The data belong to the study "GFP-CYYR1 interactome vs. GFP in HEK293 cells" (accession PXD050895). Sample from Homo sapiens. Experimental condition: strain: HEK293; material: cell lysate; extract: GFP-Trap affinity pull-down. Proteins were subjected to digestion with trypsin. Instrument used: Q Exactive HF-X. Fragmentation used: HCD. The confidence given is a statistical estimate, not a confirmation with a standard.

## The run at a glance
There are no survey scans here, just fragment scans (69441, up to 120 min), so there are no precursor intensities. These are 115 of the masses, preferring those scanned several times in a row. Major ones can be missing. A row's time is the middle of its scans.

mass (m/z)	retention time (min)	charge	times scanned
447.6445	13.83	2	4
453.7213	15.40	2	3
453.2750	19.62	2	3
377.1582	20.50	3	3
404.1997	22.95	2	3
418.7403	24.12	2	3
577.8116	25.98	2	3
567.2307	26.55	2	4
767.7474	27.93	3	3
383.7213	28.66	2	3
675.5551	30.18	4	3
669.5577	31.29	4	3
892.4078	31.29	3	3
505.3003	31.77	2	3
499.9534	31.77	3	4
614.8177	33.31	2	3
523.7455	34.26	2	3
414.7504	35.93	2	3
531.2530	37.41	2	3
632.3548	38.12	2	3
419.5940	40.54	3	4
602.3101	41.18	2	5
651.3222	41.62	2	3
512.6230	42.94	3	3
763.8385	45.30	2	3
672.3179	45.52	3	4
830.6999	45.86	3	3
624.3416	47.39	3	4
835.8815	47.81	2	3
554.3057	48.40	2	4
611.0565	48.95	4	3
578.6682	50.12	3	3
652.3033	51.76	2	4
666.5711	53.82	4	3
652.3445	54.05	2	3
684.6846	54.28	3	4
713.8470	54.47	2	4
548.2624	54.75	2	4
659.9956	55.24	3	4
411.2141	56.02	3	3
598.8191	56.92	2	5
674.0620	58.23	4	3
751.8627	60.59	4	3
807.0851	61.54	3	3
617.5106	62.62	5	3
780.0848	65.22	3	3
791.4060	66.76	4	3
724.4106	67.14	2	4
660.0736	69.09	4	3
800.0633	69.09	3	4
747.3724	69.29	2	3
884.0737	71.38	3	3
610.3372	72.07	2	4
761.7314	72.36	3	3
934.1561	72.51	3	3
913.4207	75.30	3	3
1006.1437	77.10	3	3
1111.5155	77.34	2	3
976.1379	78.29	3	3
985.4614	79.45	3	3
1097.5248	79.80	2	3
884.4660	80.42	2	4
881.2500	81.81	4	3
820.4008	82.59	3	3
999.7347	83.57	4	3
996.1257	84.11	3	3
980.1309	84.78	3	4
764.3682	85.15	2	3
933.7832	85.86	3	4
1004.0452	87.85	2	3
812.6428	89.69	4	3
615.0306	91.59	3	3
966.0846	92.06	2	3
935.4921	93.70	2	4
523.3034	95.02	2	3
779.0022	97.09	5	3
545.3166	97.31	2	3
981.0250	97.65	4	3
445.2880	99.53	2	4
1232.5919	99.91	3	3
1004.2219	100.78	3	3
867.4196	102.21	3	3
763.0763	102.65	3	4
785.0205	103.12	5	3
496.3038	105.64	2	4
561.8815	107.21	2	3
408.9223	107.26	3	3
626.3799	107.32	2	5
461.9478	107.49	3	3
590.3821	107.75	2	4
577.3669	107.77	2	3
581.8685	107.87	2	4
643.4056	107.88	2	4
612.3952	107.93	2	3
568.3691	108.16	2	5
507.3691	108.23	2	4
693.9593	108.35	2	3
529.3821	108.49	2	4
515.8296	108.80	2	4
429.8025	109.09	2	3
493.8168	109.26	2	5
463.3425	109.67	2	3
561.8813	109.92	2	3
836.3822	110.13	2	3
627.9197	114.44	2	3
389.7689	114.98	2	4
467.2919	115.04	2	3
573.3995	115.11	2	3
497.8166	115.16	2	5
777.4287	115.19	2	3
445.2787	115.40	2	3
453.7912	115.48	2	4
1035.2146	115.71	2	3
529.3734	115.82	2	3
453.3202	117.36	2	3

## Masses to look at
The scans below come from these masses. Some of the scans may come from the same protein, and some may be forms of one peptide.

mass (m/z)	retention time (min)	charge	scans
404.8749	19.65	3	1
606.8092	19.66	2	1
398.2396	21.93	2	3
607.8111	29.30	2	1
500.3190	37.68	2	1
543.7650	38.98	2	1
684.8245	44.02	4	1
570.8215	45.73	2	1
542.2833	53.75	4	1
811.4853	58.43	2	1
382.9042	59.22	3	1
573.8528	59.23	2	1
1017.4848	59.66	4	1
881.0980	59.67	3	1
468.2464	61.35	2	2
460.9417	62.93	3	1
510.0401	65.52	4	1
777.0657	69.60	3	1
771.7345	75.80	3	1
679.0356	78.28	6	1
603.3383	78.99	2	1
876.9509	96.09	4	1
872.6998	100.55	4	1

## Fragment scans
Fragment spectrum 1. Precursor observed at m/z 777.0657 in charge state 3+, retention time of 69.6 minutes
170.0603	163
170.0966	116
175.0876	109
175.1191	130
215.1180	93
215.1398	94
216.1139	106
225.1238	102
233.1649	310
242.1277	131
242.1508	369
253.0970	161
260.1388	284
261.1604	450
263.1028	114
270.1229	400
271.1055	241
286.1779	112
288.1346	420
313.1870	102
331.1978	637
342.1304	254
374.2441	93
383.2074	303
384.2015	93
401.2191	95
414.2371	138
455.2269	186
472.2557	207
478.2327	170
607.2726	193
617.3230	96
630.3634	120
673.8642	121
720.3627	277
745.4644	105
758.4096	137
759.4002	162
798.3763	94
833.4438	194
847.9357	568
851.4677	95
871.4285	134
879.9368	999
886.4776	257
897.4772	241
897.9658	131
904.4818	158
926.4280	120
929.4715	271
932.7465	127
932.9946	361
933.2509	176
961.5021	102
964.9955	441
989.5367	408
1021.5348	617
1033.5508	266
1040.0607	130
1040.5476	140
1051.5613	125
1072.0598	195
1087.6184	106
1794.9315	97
Putative peptide: WTLAVPGRGSDEVQILEM[+15.9949]PSK (0.99)
From: Guanine nucleotide-binding protein subunit beta-like protein 1 (GNB1L, Q9BYB4)
Annotated peaks:
internal TL 215.14
internal QI 242.15
a2 260.14
b2-H2O 270.12
internal TLA 286.18
b2 288.13
y3-H2O 313.19
y3 331.20
b3-H2O 383.21
b3 401.22
y4-CH4SO 414.24
b4 472.26
y4 478.23
y5 607.27
y6 720.36
y7 833.44
y16-CH4SO²⁺ 847.94
y16-NH3²⁺ 871.43
y16²⁺ 879.94
y17-CH4SO²⁺ 897.48
y17²⁺ 929.47
y18-CH4SO²⁺ 932.99
y8 961.50
y18²⁺ 965.00
y19-CH4SO²⁺ 989.54
y19²⁺ 1021.53
y20-CH4SO²⁺ 1040.06
y20²⁺ 1072.06

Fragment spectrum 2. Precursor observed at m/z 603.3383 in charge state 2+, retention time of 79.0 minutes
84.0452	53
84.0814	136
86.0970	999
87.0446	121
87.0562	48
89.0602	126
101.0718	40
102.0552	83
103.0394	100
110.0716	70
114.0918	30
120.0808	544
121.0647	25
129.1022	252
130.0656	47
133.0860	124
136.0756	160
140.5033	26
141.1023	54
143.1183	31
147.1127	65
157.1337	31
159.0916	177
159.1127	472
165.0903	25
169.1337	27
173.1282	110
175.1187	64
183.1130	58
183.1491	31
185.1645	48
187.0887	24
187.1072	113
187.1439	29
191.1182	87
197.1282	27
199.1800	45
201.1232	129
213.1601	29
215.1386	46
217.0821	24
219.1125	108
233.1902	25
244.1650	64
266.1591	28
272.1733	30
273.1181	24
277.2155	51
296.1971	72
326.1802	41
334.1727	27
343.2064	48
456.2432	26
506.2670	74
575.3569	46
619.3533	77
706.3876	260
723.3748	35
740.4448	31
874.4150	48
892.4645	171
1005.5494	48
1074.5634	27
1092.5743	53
Putative peptide: ISLWSLYPRA (0.99)
From: Guanine nucleotide-binding protein subunit beta-like protein 1 (GNB1L, Q9BYB4)
Annotated peaks:
immonium L/I 86.10
immonium Y 136.08
immonium W 159.09
a2 173.13
b2-H2O 183.11
b2 201.12
b3-H2O 296.20
y3-NH3 326.18
y3 343.21
y4 506.27
y5 619.35
y6 706.39
y7 892.46
y8 1005.55
y9-H2O 1074.56
y9 1092.57

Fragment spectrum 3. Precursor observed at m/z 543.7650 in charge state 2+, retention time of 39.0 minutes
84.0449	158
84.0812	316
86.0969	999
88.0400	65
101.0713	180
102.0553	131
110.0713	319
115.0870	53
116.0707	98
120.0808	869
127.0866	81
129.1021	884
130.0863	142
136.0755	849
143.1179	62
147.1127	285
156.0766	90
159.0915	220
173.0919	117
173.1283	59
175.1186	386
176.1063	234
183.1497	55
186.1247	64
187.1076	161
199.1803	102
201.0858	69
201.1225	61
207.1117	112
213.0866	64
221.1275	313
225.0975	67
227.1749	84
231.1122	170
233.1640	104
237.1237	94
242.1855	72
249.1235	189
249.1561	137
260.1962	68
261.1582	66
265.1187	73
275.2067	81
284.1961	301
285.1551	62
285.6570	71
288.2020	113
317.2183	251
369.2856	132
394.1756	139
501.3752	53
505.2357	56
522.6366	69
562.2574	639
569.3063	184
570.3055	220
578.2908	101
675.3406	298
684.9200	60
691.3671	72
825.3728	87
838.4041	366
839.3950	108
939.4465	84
Putative peptide: FTYLGSQDR (0.99)
From: Zinc finger CCCH-type antiviral protein 1 (ZC3HAV1, Q7Z2W4)
Annotated peaks:
immonium Q-NH3 84.04
immonium L/I 86.10
immonium D 88.04
immonium Q 101.07
immonium F 120.08
immonium Y 136.08
y1 175.12
a2 221.13
b2-H2O 231.11
internal TY-CO 237.12
b2 249.12
internal TY 265.12
b3-H2O 394.18
y4 505.24
y5 562.26
y6 675.34
y7 838.40
y8 939.45

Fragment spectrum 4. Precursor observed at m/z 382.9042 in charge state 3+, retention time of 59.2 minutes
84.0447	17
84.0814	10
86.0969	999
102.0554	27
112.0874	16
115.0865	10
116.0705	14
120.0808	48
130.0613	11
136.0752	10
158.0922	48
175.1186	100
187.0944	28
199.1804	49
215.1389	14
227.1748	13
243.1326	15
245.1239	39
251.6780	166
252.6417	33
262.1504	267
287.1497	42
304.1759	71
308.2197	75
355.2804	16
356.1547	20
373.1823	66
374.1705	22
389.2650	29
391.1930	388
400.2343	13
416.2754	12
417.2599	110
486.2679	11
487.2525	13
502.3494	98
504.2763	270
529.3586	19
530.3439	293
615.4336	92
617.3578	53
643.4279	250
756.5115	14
Putative peptide: FRLILIESR (0.99)
From: Small ribosomal subunit protein uS15 (RPS13, P62277)
Annotated peaks:
immonium E-H2O 84.04
immonium L/I 86.10
immonium E 102.06
immonium R-NH3 112.09
immonium F 120.08
y1-NH3 158.09
y1 175.12
y3-H2O²⁺ 187.09
internal LI-CO 199.18
internal IE-CO 215.14
internal LI 227.17
internal IE 243.13
y2-NH3 245.12
y4²⁺ 252.64
y2 262.15
b2-NH3 287.15
b2 304.18
y3-H2O 373.18
y3-NH3 374.17
a3 389.27
y3 391.19
b3-NH3 400.23
b3 417.26
y4-H2O 486.27
y4-NH3 487.25
a4 502.35
y4 504.28
b4 530.34
a5 615.43
y5 617.36
b5 643.43
b6 756.51

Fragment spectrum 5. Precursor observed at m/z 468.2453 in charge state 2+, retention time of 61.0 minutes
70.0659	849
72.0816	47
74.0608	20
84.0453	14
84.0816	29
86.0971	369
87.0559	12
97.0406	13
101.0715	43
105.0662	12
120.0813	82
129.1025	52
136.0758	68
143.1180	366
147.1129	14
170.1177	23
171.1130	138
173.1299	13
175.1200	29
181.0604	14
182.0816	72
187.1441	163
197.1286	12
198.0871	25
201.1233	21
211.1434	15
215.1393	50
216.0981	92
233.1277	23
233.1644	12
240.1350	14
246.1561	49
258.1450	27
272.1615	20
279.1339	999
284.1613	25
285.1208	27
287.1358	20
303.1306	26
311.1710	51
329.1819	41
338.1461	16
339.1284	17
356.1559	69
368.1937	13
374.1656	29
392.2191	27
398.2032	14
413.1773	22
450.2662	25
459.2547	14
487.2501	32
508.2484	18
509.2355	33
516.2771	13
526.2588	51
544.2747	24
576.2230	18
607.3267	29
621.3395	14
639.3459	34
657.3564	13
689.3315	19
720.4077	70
Putative peptide: GLSQSALPY (0.98)
From: Small ribosomal subunit protein uS15 (RPS13, P62277)
Annotated peaks:
immonium P 70.07
immonium Q-NH3 84.05
immonium L/I 86.10
immonium Q 101.07
immonium Y 136.08
a2 143.12
b2 171.11
internal LS-CO 173.13
y1 182.08
internal SQ-H2O 198.09
internal LS 201.12
internal LP 211.14
internal SQ 216.10
b3-H2O 240.14
b3 258.15
internal SAL 272.16
y2 279.13
internal SQS-H2O 285.12
internal QSA 287.14
internal SQS 303.13
internal LSQ-H2O 311.17
internal LSQ 329.18
b4-H2O 368.19
internal SQSA 374.17
y3 392.22
a6 516.28
b6-H2O 526.26
b6 544.27
b7-H2O 639.35
b7 657.36

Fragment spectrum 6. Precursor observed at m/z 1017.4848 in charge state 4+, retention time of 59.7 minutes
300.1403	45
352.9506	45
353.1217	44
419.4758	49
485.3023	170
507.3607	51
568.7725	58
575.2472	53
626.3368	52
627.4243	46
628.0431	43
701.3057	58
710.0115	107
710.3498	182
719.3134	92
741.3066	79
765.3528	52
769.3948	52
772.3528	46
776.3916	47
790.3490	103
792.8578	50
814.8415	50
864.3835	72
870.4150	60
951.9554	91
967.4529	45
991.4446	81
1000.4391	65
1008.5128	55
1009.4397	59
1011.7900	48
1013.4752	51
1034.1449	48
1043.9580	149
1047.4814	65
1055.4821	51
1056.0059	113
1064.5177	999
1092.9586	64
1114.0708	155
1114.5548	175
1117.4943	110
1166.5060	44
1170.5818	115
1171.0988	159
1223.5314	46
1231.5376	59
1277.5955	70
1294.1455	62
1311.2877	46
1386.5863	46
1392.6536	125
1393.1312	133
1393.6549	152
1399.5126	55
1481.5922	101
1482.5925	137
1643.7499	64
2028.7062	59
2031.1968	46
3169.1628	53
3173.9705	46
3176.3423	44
Putative peptide: VSGSSDSVATMNSEEFVLVPQYADDNSTKHEEKPQLK (0.90)
From: Rab GTPase-activating protein 1-like (RABGAP1L, Q5R372)
Annotated peaks:
y4 485.30
b8-H2O 701.31
y18³⁺ 710.01
y18³⁺ isotope 710.35
b8 719.31
b9-H2O 772.35
b9 790.35
y15²⁺ 870.42
y16²⁺ 951.96
y18-NH3²⁺ 1056.01
y18²⁺ 1064.52
y20²⁺ 1170.58
b15 1481.59
b15 isotope 1482.59

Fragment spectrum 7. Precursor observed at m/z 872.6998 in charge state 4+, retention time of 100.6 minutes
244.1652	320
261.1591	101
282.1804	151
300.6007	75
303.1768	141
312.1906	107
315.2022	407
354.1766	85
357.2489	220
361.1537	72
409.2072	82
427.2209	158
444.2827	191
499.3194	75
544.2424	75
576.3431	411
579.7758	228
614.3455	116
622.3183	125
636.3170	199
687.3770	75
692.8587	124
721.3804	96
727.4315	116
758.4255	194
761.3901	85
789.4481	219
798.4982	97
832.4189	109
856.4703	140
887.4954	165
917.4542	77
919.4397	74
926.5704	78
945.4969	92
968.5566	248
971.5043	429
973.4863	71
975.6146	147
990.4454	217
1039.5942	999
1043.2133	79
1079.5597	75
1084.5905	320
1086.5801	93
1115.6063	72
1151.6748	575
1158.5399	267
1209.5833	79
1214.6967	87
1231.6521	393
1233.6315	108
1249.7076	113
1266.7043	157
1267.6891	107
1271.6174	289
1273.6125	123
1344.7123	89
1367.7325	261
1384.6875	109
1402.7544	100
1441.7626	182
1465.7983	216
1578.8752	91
Putative peptide: TMQPLAVLAFHSAAVQCVAFTADGLLAAGSKDQR (0.60); anything else (0.40)
From: Guanine nucleotide-binding protein subunit beta-like protein 1 (GNB1L, Q9BYB4), if the peptide is right
Annotated peaks:
y2 303.18
b3 361.15
y14-H2O²⁺ 692.86
y7 761.39
y8 832.42
y9 945.50
y31³⁺ 1043.21
y11 1115.61
y25-NH3²⁺ 1273.61
b13 1367.73
y14 1402.75

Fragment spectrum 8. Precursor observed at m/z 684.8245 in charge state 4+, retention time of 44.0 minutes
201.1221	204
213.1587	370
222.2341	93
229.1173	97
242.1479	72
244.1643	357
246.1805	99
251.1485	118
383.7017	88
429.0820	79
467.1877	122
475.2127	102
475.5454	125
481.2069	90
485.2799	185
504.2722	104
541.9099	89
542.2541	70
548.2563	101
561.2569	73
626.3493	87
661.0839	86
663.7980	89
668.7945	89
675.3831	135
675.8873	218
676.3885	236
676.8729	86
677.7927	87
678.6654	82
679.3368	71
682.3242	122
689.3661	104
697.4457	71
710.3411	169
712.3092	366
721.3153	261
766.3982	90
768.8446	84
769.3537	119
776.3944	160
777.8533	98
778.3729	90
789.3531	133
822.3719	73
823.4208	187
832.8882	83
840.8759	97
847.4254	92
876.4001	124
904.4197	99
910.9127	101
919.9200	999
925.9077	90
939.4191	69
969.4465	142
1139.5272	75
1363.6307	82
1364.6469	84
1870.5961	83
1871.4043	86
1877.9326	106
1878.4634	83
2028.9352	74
Putative peptide: HGGMRDLHESSFSLSGSQIDDHVPK (0.90)
From: Dihydropyrimidinase-related protein 5 (DPYSL5, Q9BPU6)
Annotated peaks:
y2 244.16
internal DDHV 467.19
b13³⁺ 481.21
b12-H2O²⁺ 668.79
b12²⁺ 677.79
y6 710.34
b13-H2O²⁺ 712.31
b13²⁺ 721.32
b14-H2O²⁺ 768.84
b14-NH3²⁺ 769.35
b14²⁺ 777.85
y7 823.42
b16-H2O²⁺ 840.88
b8 904.42
y13-H2O 1364.65

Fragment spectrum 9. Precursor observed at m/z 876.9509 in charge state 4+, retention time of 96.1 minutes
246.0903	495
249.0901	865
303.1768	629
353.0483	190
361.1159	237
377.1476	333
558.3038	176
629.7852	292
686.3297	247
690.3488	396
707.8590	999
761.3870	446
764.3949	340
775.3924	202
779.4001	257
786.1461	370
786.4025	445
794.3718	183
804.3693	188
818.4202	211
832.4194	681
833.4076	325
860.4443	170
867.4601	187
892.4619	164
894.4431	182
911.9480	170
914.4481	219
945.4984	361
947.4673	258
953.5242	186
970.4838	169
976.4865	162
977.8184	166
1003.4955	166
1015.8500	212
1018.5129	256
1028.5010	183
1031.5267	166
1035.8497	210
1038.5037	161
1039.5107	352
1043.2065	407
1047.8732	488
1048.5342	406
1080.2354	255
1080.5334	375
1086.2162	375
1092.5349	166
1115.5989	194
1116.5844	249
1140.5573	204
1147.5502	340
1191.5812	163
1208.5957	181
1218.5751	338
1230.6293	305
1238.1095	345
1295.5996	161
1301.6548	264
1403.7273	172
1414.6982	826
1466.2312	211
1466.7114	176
Putative peptide: TM[+15.9949]QPLAVLAFHSAAVQCVAFTADGLLAAGSKDQR selected as M+1 (0.85); anything else (0.15)
From: Guanine nucleotide-binding protein subunit beta-like protein 1 (GNB1L, Q9BYB4)
Annotated peaks:
b2 249.09
y2 303.18
b3 377.15
y11²⁺ 558.30
y6 690.35
y7 761.39
y15²⁺ 775.39
y8 832.42
y17²⁺ 860.44
y18²⁺ 911.95
y9 945.50
y31³⁺ 1043.21
y11 1115.60
y24²⁺ 1208.60
y12 1230.63
y13 1301.65
y28-H2O²⁺ 1414.70

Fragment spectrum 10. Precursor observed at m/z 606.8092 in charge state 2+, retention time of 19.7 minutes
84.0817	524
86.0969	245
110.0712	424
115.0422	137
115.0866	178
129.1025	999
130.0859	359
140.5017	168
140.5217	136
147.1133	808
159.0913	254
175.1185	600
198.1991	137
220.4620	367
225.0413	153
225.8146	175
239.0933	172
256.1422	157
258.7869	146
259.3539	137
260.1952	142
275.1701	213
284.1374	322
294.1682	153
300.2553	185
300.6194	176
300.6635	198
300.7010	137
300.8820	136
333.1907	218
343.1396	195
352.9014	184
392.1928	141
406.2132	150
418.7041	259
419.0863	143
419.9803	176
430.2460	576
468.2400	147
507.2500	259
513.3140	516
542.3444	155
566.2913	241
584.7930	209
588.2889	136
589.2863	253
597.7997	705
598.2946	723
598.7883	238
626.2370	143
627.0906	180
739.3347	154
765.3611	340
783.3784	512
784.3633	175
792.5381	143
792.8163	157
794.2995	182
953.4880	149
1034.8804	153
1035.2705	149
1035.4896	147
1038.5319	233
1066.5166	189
Putative peptide: HRTETGTPWK (0.90)
From: Oxysterol-binding protein-related protein 11 (OSBPL11, Q9BXB4)
Annotated peaks:
immonium K-NH3 84.08
immonium H 110.07
y1-H2O 129.10
y1-NH3 130.09
y1 147.11
immonium W 159.09
b2 294.17
y2 333.19
b7²⁺ 392.19
y3 430.25
precursor-H2O²⁺ 597.80
precursor-NH3²⁺ 598.29
b7-H2O 765.36
b7 783.38
b9 1066.52

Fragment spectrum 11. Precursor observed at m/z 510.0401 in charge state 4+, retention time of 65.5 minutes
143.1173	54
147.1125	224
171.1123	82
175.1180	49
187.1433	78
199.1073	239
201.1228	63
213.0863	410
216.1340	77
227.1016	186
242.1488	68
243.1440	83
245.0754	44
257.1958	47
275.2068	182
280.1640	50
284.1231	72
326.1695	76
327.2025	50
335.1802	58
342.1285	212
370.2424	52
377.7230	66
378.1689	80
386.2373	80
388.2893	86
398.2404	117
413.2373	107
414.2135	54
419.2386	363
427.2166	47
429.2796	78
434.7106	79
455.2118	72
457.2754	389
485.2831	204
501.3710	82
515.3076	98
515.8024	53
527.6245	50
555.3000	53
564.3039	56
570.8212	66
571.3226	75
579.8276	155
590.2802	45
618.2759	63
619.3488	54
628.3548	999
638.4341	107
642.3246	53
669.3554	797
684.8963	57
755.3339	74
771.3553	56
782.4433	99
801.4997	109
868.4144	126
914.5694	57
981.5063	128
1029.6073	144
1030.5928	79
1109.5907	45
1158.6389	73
Putative peptide: SKGLAPDLPEDLYHLIKK (0.99)
From: Small ribosomal subunit protein uS15 (RPS13, P62277)
Annotated peaks:
internal GL-CO 143.12
y1 147.11
internal GL 171.11
b2-NH3 199.11
internal PD 213.09
b2 216.13
internal PE 227.10
internal GLA 242.15
internal ED 245.08
y2-H2O 257.20
y2 275.21
internal APD 284.12
internal PDL 326.17
b7²⁺ 335.18
internal PED 342.13
internal KGLA 370.24
b4 386.24
y3 388.29
internal LYH 414.21
y10³⁺ 419.24
a5 429.28
internal DLPE 455.21
b5 457.28
y4 501.37
y8²⁺ 515.31
y13³⁺ 527.62
y9-H2O²⁺ 570.82
y9-H2O²⁺ isotope 571.32
y9²⁺ 579.83
internal PEDLY 618.28
y10-H2O²⁺ 619.35
y10²⁺ 628.35
y5 638.43
b7 669.36
y11²⁺ 684.90
internal PEDLYH 755.33
b8 782.44
y6 801.50
y8 1029.61
y9 1158.64

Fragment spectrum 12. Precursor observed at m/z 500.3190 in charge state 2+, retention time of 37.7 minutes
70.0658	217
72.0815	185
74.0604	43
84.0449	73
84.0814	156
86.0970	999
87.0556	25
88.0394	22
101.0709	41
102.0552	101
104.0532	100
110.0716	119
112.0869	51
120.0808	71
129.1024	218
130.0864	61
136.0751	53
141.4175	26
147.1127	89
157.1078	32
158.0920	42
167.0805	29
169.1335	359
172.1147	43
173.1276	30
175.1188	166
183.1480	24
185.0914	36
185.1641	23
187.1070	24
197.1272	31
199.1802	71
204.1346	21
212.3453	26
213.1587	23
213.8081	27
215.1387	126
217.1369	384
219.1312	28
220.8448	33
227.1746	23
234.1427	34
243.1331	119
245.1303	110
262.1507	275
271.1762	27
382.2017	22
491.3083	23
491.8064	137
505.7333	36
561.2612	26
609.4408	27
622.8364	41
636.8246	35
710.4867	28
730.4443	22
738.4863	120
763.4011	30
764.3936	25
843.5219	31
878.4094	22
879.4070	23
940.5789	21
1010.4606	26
Relative to scan 4, the neutral mass is about 147.07 Da lighter. Recurring here: scan 4's y1 and y2. Shifted by that mass: that scan's b6 to 609.44 (b5 here).
Putative peptide: RLILIESR (0.98)
From: Small ribosomal subunit protein uS15 (RPS13, P62277)
Annotated peaks:
immonium E-H2O 84.04
immonium L/I 86.10
immonium E 102.06
immonium R-NH3 112.09
y1-H2O 157.11
y1-NH3 158.09
y1 175.12
y2 262.15
precursor-H2O²⁺ 491.31
precursor-NH3²⁺ 491.81
b5 609.44
a6 710.49
y6 730.44
b6 738.49
y7 843.52

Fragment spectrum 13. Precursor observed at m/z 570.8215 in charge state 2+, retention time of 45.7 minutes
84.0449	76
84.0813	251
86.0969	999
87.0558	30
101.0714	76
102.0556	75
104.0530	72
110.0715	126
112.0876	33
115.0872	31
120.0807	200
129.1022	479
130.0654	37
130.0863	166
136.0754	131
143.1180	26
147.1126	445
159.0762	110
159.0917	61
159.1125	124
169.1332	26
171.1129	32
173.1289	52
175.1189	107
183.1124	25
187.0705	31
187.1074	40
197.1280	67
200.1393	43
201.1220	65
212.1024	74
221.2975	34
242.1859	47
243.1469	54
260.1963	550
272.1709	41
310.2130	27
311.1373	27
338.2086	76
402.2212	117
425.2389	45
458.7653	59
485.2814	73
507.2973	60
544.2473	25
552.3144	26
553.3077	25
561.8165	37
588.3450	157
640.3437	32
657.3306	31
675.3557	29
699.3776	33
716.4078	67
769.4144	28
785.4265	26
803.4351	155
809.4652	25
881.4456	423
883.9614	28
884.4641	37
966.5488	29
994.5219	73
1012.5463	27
Putative peptide: [-17.0265]-QLLSQGRDLK (0.99)
From: Guanine nucleotide-binding protein subunit beta-like protein 1 (GNB1L, Q9BYB4)
Annotated peaks:
a1 84.04
immonium K-NH3 84.08
immonium L/I 86.10
immonium Q 101.07
immonium R-NH3 112.09
y1-H2O 129.10
y1-NH3 130.09
y1 147.11
internal LS-CO 173.13
internal LS-H2O 183.11
a2 197.13
internal LS 201.12
y2-H2O 242.19
y2 260.20
a3 310.21
b3 338.21
y7²⁺ 402.22
b4 425.24
y8²⁺ 458.77
precursor-H2O²⁺ 561.82
y5 588.35
y6-NH3 699.38
y6 716.41
y7-H2O 785.43
y7 803.44
b8 881.45
b9 994.52

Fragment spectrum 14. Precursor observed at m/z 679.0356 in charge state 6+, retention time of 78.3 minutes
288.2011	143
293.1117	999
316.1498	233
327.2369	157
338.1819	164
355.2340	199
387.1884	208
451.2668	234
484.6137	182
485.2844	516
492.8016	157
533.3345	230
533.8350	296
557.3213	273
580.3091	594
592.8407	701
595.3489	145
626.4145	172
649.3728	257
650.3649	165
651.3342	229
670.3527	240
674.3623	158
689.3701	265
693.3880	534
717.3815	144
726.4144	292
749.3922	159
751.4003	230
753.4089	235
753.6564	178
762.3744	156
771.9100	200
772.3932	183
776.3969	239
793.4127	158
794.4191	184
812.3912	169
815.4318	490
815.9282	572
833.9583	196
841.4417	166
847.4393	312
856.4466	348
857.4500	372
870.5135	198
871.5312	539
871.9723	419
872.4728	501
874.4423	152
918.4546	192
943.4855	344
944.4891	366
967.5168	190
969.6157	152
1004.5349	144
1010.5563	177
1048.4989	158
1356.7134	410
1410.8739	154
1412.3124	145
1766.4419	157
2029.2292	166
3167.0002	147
Putative peptide: ALAVWSLDWQQALQVRGTHELTNPGIAEVTIRPDRK (0.60); anything else (0.40)
From: Guanine nucleotide-binding protein subunit beta-like protein 1 (GNB1L, Q9BYB4), if the peptide is right
Annotated peaks:
a4 327.24
b4 355.23
y13³⁺ 484.61
y8²⁺ 492.80
y9²⁺ 557.32
y10²⁺ 592.84
y11²⁺ 649.37
y13²⁺ 726.41
y15²⁺ 833.96
b8 856.45
b8 isotope 857.45

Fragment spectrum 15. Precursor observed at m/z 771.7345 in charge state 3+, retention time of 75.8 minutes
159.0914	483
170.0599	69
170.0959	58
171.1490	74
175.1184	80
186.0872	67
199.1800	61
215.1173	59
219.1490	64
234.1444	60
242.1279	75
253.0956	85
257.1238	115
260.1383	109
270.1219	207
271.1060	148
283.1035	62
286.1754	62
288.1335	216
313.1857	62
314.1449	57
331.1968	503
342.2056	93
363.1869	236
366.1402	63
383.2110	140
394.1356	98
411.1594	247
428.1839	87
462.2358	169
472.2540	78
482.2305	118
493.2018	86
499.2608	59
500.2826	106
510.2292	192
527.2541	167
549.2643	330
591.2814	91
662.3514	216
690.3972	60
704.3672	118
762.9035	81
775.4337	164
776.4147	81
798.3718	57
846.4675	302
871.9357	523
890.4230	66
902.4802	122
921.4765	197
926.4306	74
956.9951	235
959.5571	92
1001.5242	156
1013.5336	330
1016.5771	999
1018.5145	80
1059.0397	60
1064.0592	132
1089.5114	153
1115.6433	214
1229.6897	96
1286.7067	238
Against scan 1, this peptide measures about 15.99 Da lighter. Recurring here: that scan's b2, b4 and y3. Shifted by that mass, divided by the ion's charge: that scan's y4 to 462.24, y5 to 591.28, y6 to 704.37, y16²⁺ to 871.94, y17²⁺ to 921.48.
Putative peptide: WTLAVPGRGSDEVQILEMPSK (0.99)
From: Guanine nucleotide-binding protein subunit beta-like protein 1 (GNB1L, Q9BYB4)
Annotated peaks:
immonium W 159.09
y2 234.14
a2 260.14
b2-H2O 270.12
internal TLA 286.18
b2 288.13
y3-H2O 313.19
y3 331.20
b3-H2O 383.21
y4 462.24
b4 472.25
y5 591.28
y6 704.37
y16²⁺ 871.94
y17²⁺ 921.48
y18²⁺ 957.00
y19²⁺ 1013.53
y20²⁺ 1064.06
Likely interfering peptide: AGQGNVGLALLWSEK/2 at m/z 771.92, with b3 257.12, b4 314.14, y3 363.19, b6 527.25, y4 549.26, y5 662.35, y6 775.43, y7 846.47, y8 959.56, y9 1016.58, y10 1115.64, y11 1229.69, y12 1286.71

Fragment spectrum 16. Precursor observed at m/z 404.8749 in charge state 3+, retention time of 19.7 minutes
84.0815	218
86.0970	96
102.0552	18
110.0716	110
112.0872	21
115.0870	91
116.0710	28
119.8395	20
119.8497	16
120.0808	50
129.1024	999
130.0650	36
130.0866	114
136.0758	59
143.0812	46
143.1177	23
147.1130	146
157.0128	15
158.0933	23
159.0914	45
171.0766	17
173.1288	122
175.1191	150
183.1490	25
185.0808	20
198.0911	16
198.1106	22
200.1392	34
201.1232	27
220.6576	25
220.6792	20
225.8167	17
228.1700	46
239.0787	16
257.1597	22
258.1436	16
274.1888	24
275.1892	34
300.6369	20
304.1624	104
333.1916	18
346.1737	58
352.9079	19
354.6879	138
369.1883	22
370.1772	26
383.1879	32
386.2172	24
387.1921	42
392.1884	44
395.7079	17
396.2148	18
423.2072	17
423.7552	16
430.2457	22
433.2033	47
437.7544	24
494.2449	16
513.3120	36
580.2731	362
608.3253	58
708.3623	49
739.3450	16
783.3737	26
The same neutral mass as scan 10, in a different charge state and at about the same time. The peaks in common include scan 10's b7, b7²⁺, y1, y2 and y3.
Putative peptide: HRTETGTPWK (0.90)
From: Oxysterol-binding protein-related protein 11 (OSBPL11, Q9BXB4)
Annotated peaks:
immonium K-NH3 84.08
immonium E 102.06
immonium H 110.07
immonium R-NH3 112.09
y1-H2O 129.10
y1-NH3 130.09
y1 147.11
immonium W 159.09
b3²⁺ 198.11
y2 333.19
b7-H2O²⁺ 383.19
b7²⁺ 392.19
y3 430.25
b7 783.37

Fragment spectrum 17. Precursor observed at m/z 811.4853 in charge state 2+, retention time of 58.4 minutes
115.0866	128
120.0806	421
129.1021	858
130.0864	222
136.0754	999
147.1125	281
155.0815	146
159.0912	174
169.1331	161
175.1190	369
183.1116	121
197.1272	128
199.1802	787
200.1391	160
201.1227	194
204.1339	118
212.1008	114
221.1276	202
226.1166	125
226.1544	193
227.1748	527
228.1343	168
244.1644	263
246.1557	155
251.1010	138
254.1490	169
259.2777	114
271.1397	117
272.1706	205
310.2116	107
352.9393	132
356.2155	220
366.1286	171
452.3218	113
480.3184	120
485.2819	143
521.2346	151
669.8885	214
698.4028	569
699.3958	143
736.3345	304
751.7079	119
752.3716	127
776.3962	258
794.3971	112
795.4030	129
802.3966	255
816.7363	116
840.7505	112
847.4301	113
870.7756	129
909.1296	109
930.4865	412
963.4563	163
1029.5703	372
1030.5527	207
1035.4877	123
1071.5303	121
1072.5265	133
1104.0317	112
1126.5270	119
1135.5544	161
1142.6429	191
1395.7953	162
Putative peptide: LLGPVLVKQELGEAR (0.99)
From: Prefoldin subunit 6 (PFDN6, O15212)
Annotated peaks:
y1 175.12
a2 199.18
b2 227.17
y2 246.16
internal GPV 254.15
internal PVL 310.21
a5 452.32
b5 480.32
y12²⁺ 669.89
y13²⁺ 698.40
y7 802.40
y8 930.49
y9 1029.57
y10 1142.64
y13 1395.80

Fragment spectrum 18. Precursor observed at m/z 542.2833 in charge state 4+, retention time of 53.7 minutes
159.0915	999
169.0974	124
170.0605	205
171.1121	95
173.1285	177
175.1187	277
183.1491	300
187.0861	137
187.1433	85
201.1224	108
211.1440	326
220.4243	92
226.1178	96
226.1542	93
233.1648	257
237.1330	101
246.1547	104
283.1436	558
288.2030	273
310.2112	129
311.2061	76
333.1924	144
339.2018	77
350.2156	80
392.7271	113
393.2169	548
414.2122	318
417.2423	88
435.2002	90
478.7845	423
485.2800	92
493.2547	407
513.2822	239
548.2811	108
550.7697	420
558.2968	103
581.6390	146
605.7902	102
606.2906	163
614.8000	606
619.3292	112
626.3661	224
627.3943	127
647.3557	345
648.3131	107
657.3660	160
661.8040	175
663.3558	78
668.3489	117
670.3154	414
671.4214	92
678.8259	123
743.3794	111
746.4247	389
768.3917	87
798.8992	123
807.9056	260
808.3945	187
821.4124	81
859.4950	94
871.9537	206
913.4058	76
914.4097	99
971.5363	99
Putative peptide: YFIKEGDGWVYHKPLWK (0.99)
From: Oxysterol-binding protein-related protein 11 (OSBPL11, Q9BXB4)
Annotated peaks:
immonium W 159.09
a2 283.14
y2 333.19
y14³⁺ 581.64
y15³⁺ 619.33
y10²⁺ 657.37
b5-H2O 663.36
y16³⁺ 668.35
y5 671.42
y12²⁺ 743.38
y13-H2O²⁺ 798.90
y13²⁺ 807.91
y14²⁺ 871.95
y7 971.54
Likely interfering peptide: YLHVLWQQDAEPRDELR/4 at m/z 542.78, with y1 175.12, y2 288.20, b3 414.21, y3 417.24, b4 513.28, b5 626.37

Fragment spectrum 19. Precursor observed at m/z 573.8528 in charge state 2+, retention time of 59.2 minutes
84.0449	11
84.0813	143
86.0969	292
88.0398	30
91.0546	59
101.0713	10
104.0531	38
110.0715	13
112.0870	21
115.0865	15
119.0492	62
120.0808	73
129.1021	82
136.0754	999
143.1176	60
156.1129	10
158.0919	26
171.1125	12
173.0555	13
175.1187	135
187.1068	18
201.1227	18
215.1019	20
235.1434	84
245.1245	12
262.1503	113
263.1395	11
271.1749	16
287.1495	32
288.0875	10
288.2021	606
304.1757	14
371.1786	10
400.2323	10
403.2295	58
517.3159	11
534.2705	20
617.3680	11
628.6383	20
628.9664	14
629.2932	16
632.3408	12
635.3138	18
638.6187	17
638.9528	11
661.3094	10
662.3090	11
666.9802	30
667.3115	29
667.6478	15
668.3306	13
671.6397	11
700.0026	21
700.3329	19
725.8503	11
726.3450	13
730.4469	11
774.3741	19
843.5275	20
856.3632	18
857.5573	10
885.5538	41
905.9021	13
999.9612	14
The same neutral mass as scan 4, at another charge and at about the same time. The peaks in common include that scan's b2, y1 and y2.
Putative peptide: FRLILIESR (0.99)
From: Small ribosomal subunit protein uS15 (RPS13, P62277)
Annotated peaks:
immonium E-H2O 84.04
immonium L/I 86.10
immonium R-NH3 112.09
immonium F 120.08
y1-NH3 158.09
y1 175.12
y2-NH3 245.12
y2 262.15
b2-NH3 287.15
b2 304.18
b3-NH3 400.23
y6 730.45
y7 843.53
a7 857.56
b7 885.55

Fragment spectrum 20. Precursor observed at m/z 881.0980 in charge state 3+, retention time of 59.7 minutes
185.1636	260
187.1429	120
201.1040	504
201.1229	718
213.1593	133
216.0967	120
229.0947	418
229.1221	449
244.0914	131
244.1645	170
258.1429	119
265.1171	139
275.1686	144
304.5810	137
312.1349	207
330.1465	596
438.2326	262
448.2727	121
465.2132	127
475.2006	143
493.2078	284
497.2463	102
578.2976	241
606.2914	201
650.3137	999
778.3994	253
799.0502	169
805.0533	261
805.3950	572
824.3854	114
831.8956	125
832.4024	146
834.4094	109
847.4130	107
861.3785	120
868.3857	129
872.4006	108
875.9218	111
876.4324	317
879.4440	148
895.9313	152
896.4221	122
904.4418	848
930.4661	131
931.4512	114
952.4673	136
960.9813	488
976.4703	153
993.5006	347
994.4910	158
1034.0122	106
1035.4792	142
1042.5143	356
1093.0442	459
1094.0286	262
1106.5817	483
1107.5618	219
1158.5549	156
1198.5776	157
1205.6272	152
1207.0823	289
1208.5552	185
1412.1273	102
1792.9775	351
Putative peptide: VEPMTYLGSSQNEVLNTKPDYQK (0.99)
From: Kinetochore-associated protein DSN1 homolog (DSN1, Q9H410)
Annotated peaks:
internal VL-CO 185.16
a2 201.12
internal VL 213.16
internal SQ 216.10
b2 229.12
internal NE 244.09
y2-NH3 258.14
internal TY 265.12
y2 275.17
internal PMT-H2O 312.13
internal PMT 330.15
y3 438.23
internal PMTY 493.21
y8²⁺ 497.25
internal PMTYL 606.29
y5 650.31
y6 778.40
y21³⁺ 805.05
y21³⁺ isotope 805.40
y14²⁺ 832.40
b7 834.41
y15²⁺ 875.92
y7 879.44
y16-NH3²⁺ 895.93
y16²⁺ 904.44
y17-NH3²⁺ 952.47
y17²⁺ 960.98
y8-NH3 976.47
y8 993.50
y18-NH3²⁺ 1034.01
y18²⁺ 1042.51
y19²⁺ 1093.04
b20-NH3²⁺ 1094.03
y9 1106.58
y20²⁺ 1158.55
y21-NH3²⁺ 1198.58
y10 1205.63
y21²⁺ 1207.08

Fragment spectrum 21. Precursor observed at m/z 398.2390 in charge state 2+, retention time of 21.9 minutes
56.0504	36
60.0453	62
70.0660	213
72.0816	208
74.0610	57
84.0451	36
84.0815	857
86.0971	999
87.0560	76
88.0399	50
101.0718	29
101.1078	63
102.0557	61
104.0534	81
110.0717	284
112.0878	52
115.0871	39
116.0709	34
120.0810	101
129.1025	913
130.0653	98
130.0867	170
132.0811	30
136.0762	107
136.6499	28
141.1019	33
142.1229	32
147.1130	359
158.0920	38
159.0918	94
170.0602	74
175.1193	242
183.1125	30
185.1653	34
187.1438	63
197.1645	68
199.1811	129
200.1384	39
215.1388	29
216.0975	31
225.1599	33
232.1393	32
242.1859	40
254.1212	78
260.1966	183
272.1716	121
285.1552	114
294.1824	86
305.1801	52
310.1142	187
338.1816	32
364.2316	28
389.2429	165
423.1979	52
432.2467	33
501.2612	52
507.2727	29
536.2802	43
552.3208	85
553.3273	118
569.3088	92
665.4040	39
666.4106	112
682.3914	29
Putative peptide: LLHGDIK (0.40); LIHGDIK (0.40); IIHGDIK (0.15)
From: Interleukin-1 receptor-associated kinase 1 (IRAK1, P51617) (or a close relative)
Annotated peaks (top candidate):
immonium K-NH3 84.08
immonium L/I 86.10
immonium D 88.04
immonium K 101.11
immonium H 110.07
y1-H2O 129.10
y1-NH3 130.09
y1 147.11
a2 199.18
y2-H2O 242.19
y2 260.20
y5²⁺ 285.16
internal HGD 310.11
b3 364.23
internal LHGD 423.20
y4 432.25
b5 536.28
y5 569.31
y6 682.39

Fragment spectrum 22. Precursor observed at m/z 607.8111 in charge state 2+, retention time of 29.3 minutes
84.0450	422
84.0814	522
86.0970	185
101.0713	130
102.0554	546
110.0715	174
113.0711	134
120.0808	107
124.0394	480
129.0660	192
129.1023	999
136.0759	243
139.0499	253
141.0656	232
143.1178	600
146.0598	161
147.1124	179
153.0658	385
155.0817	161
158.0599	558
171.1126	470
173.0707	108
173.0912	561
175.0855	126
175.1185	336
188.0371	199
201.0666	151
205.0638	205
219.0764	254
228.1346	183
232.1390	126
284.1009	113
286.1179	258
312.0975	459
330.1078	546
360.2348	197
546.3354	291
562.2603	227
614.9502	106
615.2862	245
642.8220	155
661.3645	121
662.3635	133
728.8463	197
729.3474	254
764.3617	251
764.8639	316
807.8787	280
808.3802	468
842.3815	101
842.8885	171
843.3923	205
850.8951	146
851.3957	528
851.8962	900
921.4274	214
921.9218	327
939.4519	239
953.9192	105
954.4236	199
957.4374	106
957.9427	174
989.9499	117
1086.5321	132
Relative to scan 3, the neutral mass is about 128.09 Da heavier. Recurring here: scan 3's y1, y5 and y8.
Putative peptide: KFTYLGSQDR (0.90)
From: Zinc finger CCCH-type antiviral protein 1 (ZC3HAV1, Q7Z2W4)
Annotated peaks:
immonium Q-NH3 84.05
immonium K-NH3 84.08
immonium L/I 86.10
immonium Q 101.07
immonium F 120.08
immonium Y 136.08
y1 175.12
y5 562.26
y8-H2O 921.43
y8 939.45
y9 1086.53

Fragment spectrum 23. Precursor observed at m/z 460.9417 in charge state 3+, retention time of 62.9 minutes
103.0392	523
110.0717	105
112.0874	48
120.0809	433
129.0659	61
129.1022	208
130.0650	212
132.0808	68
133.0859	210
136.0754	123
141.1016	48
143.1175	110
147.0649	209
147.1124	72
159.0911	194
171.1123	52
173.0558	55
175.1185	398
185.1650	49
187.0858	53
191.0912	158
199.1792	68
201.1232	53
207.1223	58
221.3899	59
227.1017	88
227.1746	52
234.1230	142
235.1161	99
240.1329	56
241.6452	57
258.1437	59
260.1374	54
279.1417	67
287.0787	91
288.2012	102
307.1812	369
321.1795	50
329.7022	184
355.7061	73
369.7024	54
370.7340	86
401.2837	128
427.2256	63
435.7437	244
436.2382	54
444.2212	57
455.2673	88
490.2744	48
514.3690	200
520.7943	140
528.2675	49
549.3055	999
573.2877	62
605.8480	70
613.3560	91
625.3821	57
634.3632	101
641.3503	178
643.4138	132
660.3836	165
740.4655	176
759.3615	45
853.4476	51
Putative peptide: LGRQWPELLLR (0.99)
From: FERM domain-containing protein 8 (FRMD8, Q9BZ67) (or a close relative)
Annotated peaks:
immonium R-NH3 112.09
a2 143.12
immonium W 159.09
b2 171.11
y1 175.12
y2 288.20
b5²⁺ 321.18
b6²⁺ 369.70
y6²⁺ 370.73
y3 401.28
b4 455.27
y4 514.37
internal GRQW 528.27
y9²⁺ 605.85
a5 613.36
y10²⁺ 634.36
b5 641.35
y5 643.41
y6 740.47

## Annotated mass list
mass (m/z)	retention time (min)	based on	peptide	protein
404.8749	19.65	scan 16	HRTETGTPWK	OSBPL11
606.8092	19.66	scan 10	HRTETGTPWK	OSBPL11
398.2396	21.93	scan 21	LLHGDIK (I or L uncertain)	IRAK1 (or a close relative)
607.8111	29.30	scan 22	KFTYLGSQDR	ZC3HAV1
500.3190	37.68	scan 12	RLILIESR	RPS13
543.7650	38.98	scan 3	FTYLGSQDR	ZC3HAV1
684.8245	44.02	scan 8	HGGMRDLHESSFSLSGSQIDDHVPK	DPYSL5
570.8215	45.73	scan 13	[-17.0265]-QLLSQGRDLK	GNB1L
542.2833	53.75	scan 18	YFIKEGDGWVYHKPLWK	OSBPL11
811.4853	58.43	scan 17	LLGPVLVKQELGEAR	PFDN6
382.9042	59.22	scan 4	FRLILIESR	RPS13
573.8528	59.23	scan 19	FRLILIESR	RPS13
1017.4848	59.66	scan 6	VSGSSDSVATMNSEEFVLVPQYADDNSTKHEEKPQLK	RABGAP1L
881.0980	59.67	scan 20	VEPMTYLGSSQNEVLNTKPDYQK	DSN1
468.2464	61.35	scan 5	GLSQSALPY	RPS13
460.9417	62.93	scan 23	LGRQWPELLLR	FRMD8 (or a close relative)
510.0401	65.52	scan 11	SKGLAPDLPEDLYHLIKK	RPS13
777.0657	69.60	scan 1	WTLAVPGRGSDEVQILEM[+15.9949]PSK	GNB1L
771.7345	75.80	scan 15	WTLAVPGRGSDEVQILEMPSK	GNB1L
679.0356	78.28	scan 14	ALAVWSLDWQQALQVRGTHELTNPGIAEVTIRPDRK (uncertain)	GNB1L, if the peptide is right
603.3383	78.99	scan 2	ISLWSLYPRA	GNB1L
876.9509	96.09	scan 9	TM[+15.9949]QPLAVLAFHSAAVQCVAFTADGLLAAGSKDQR selected as M+1	GNB1L
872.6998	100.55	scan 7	TMQPLAVLAFHSAAVQCVAFTADGLLAAGSKDQR (uncertain)	GNB1L, if the peptide is right

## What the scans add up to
- Scans 1, 2, 9, 13 and 15: 4 peptides of Guanine nucleotide-binding protein subunit beta-like protein 1 (GNB1L, Q9BYB4). These scans cover residues 82-91, 128-148 and 284-327 of its 327 residues. Scans 7 and 14 may belong here too.
- Scans 3 and 22: 2 peptides of Zinc finger CCCH-type antiviral protein 1 (ZC3HAV1, Q7Z2W4). These scans cover residues 296-305 of its 902 residues.
- Scans 4, 5, 11, 12 and 19: 4 peptides of Small ribosomal subunit protein uS15 (RPS13, P62277). These scans cover residues 10-18, 77-94 and 113-121 of its 151 residues.
- Scans 10, 16 and 18: 2 peptides of Oxysterol-binding protein-related protein 11 (OSBPL11, Q9BXB4). These scans cover residues 710-719 and 722-738 of its 747 residues.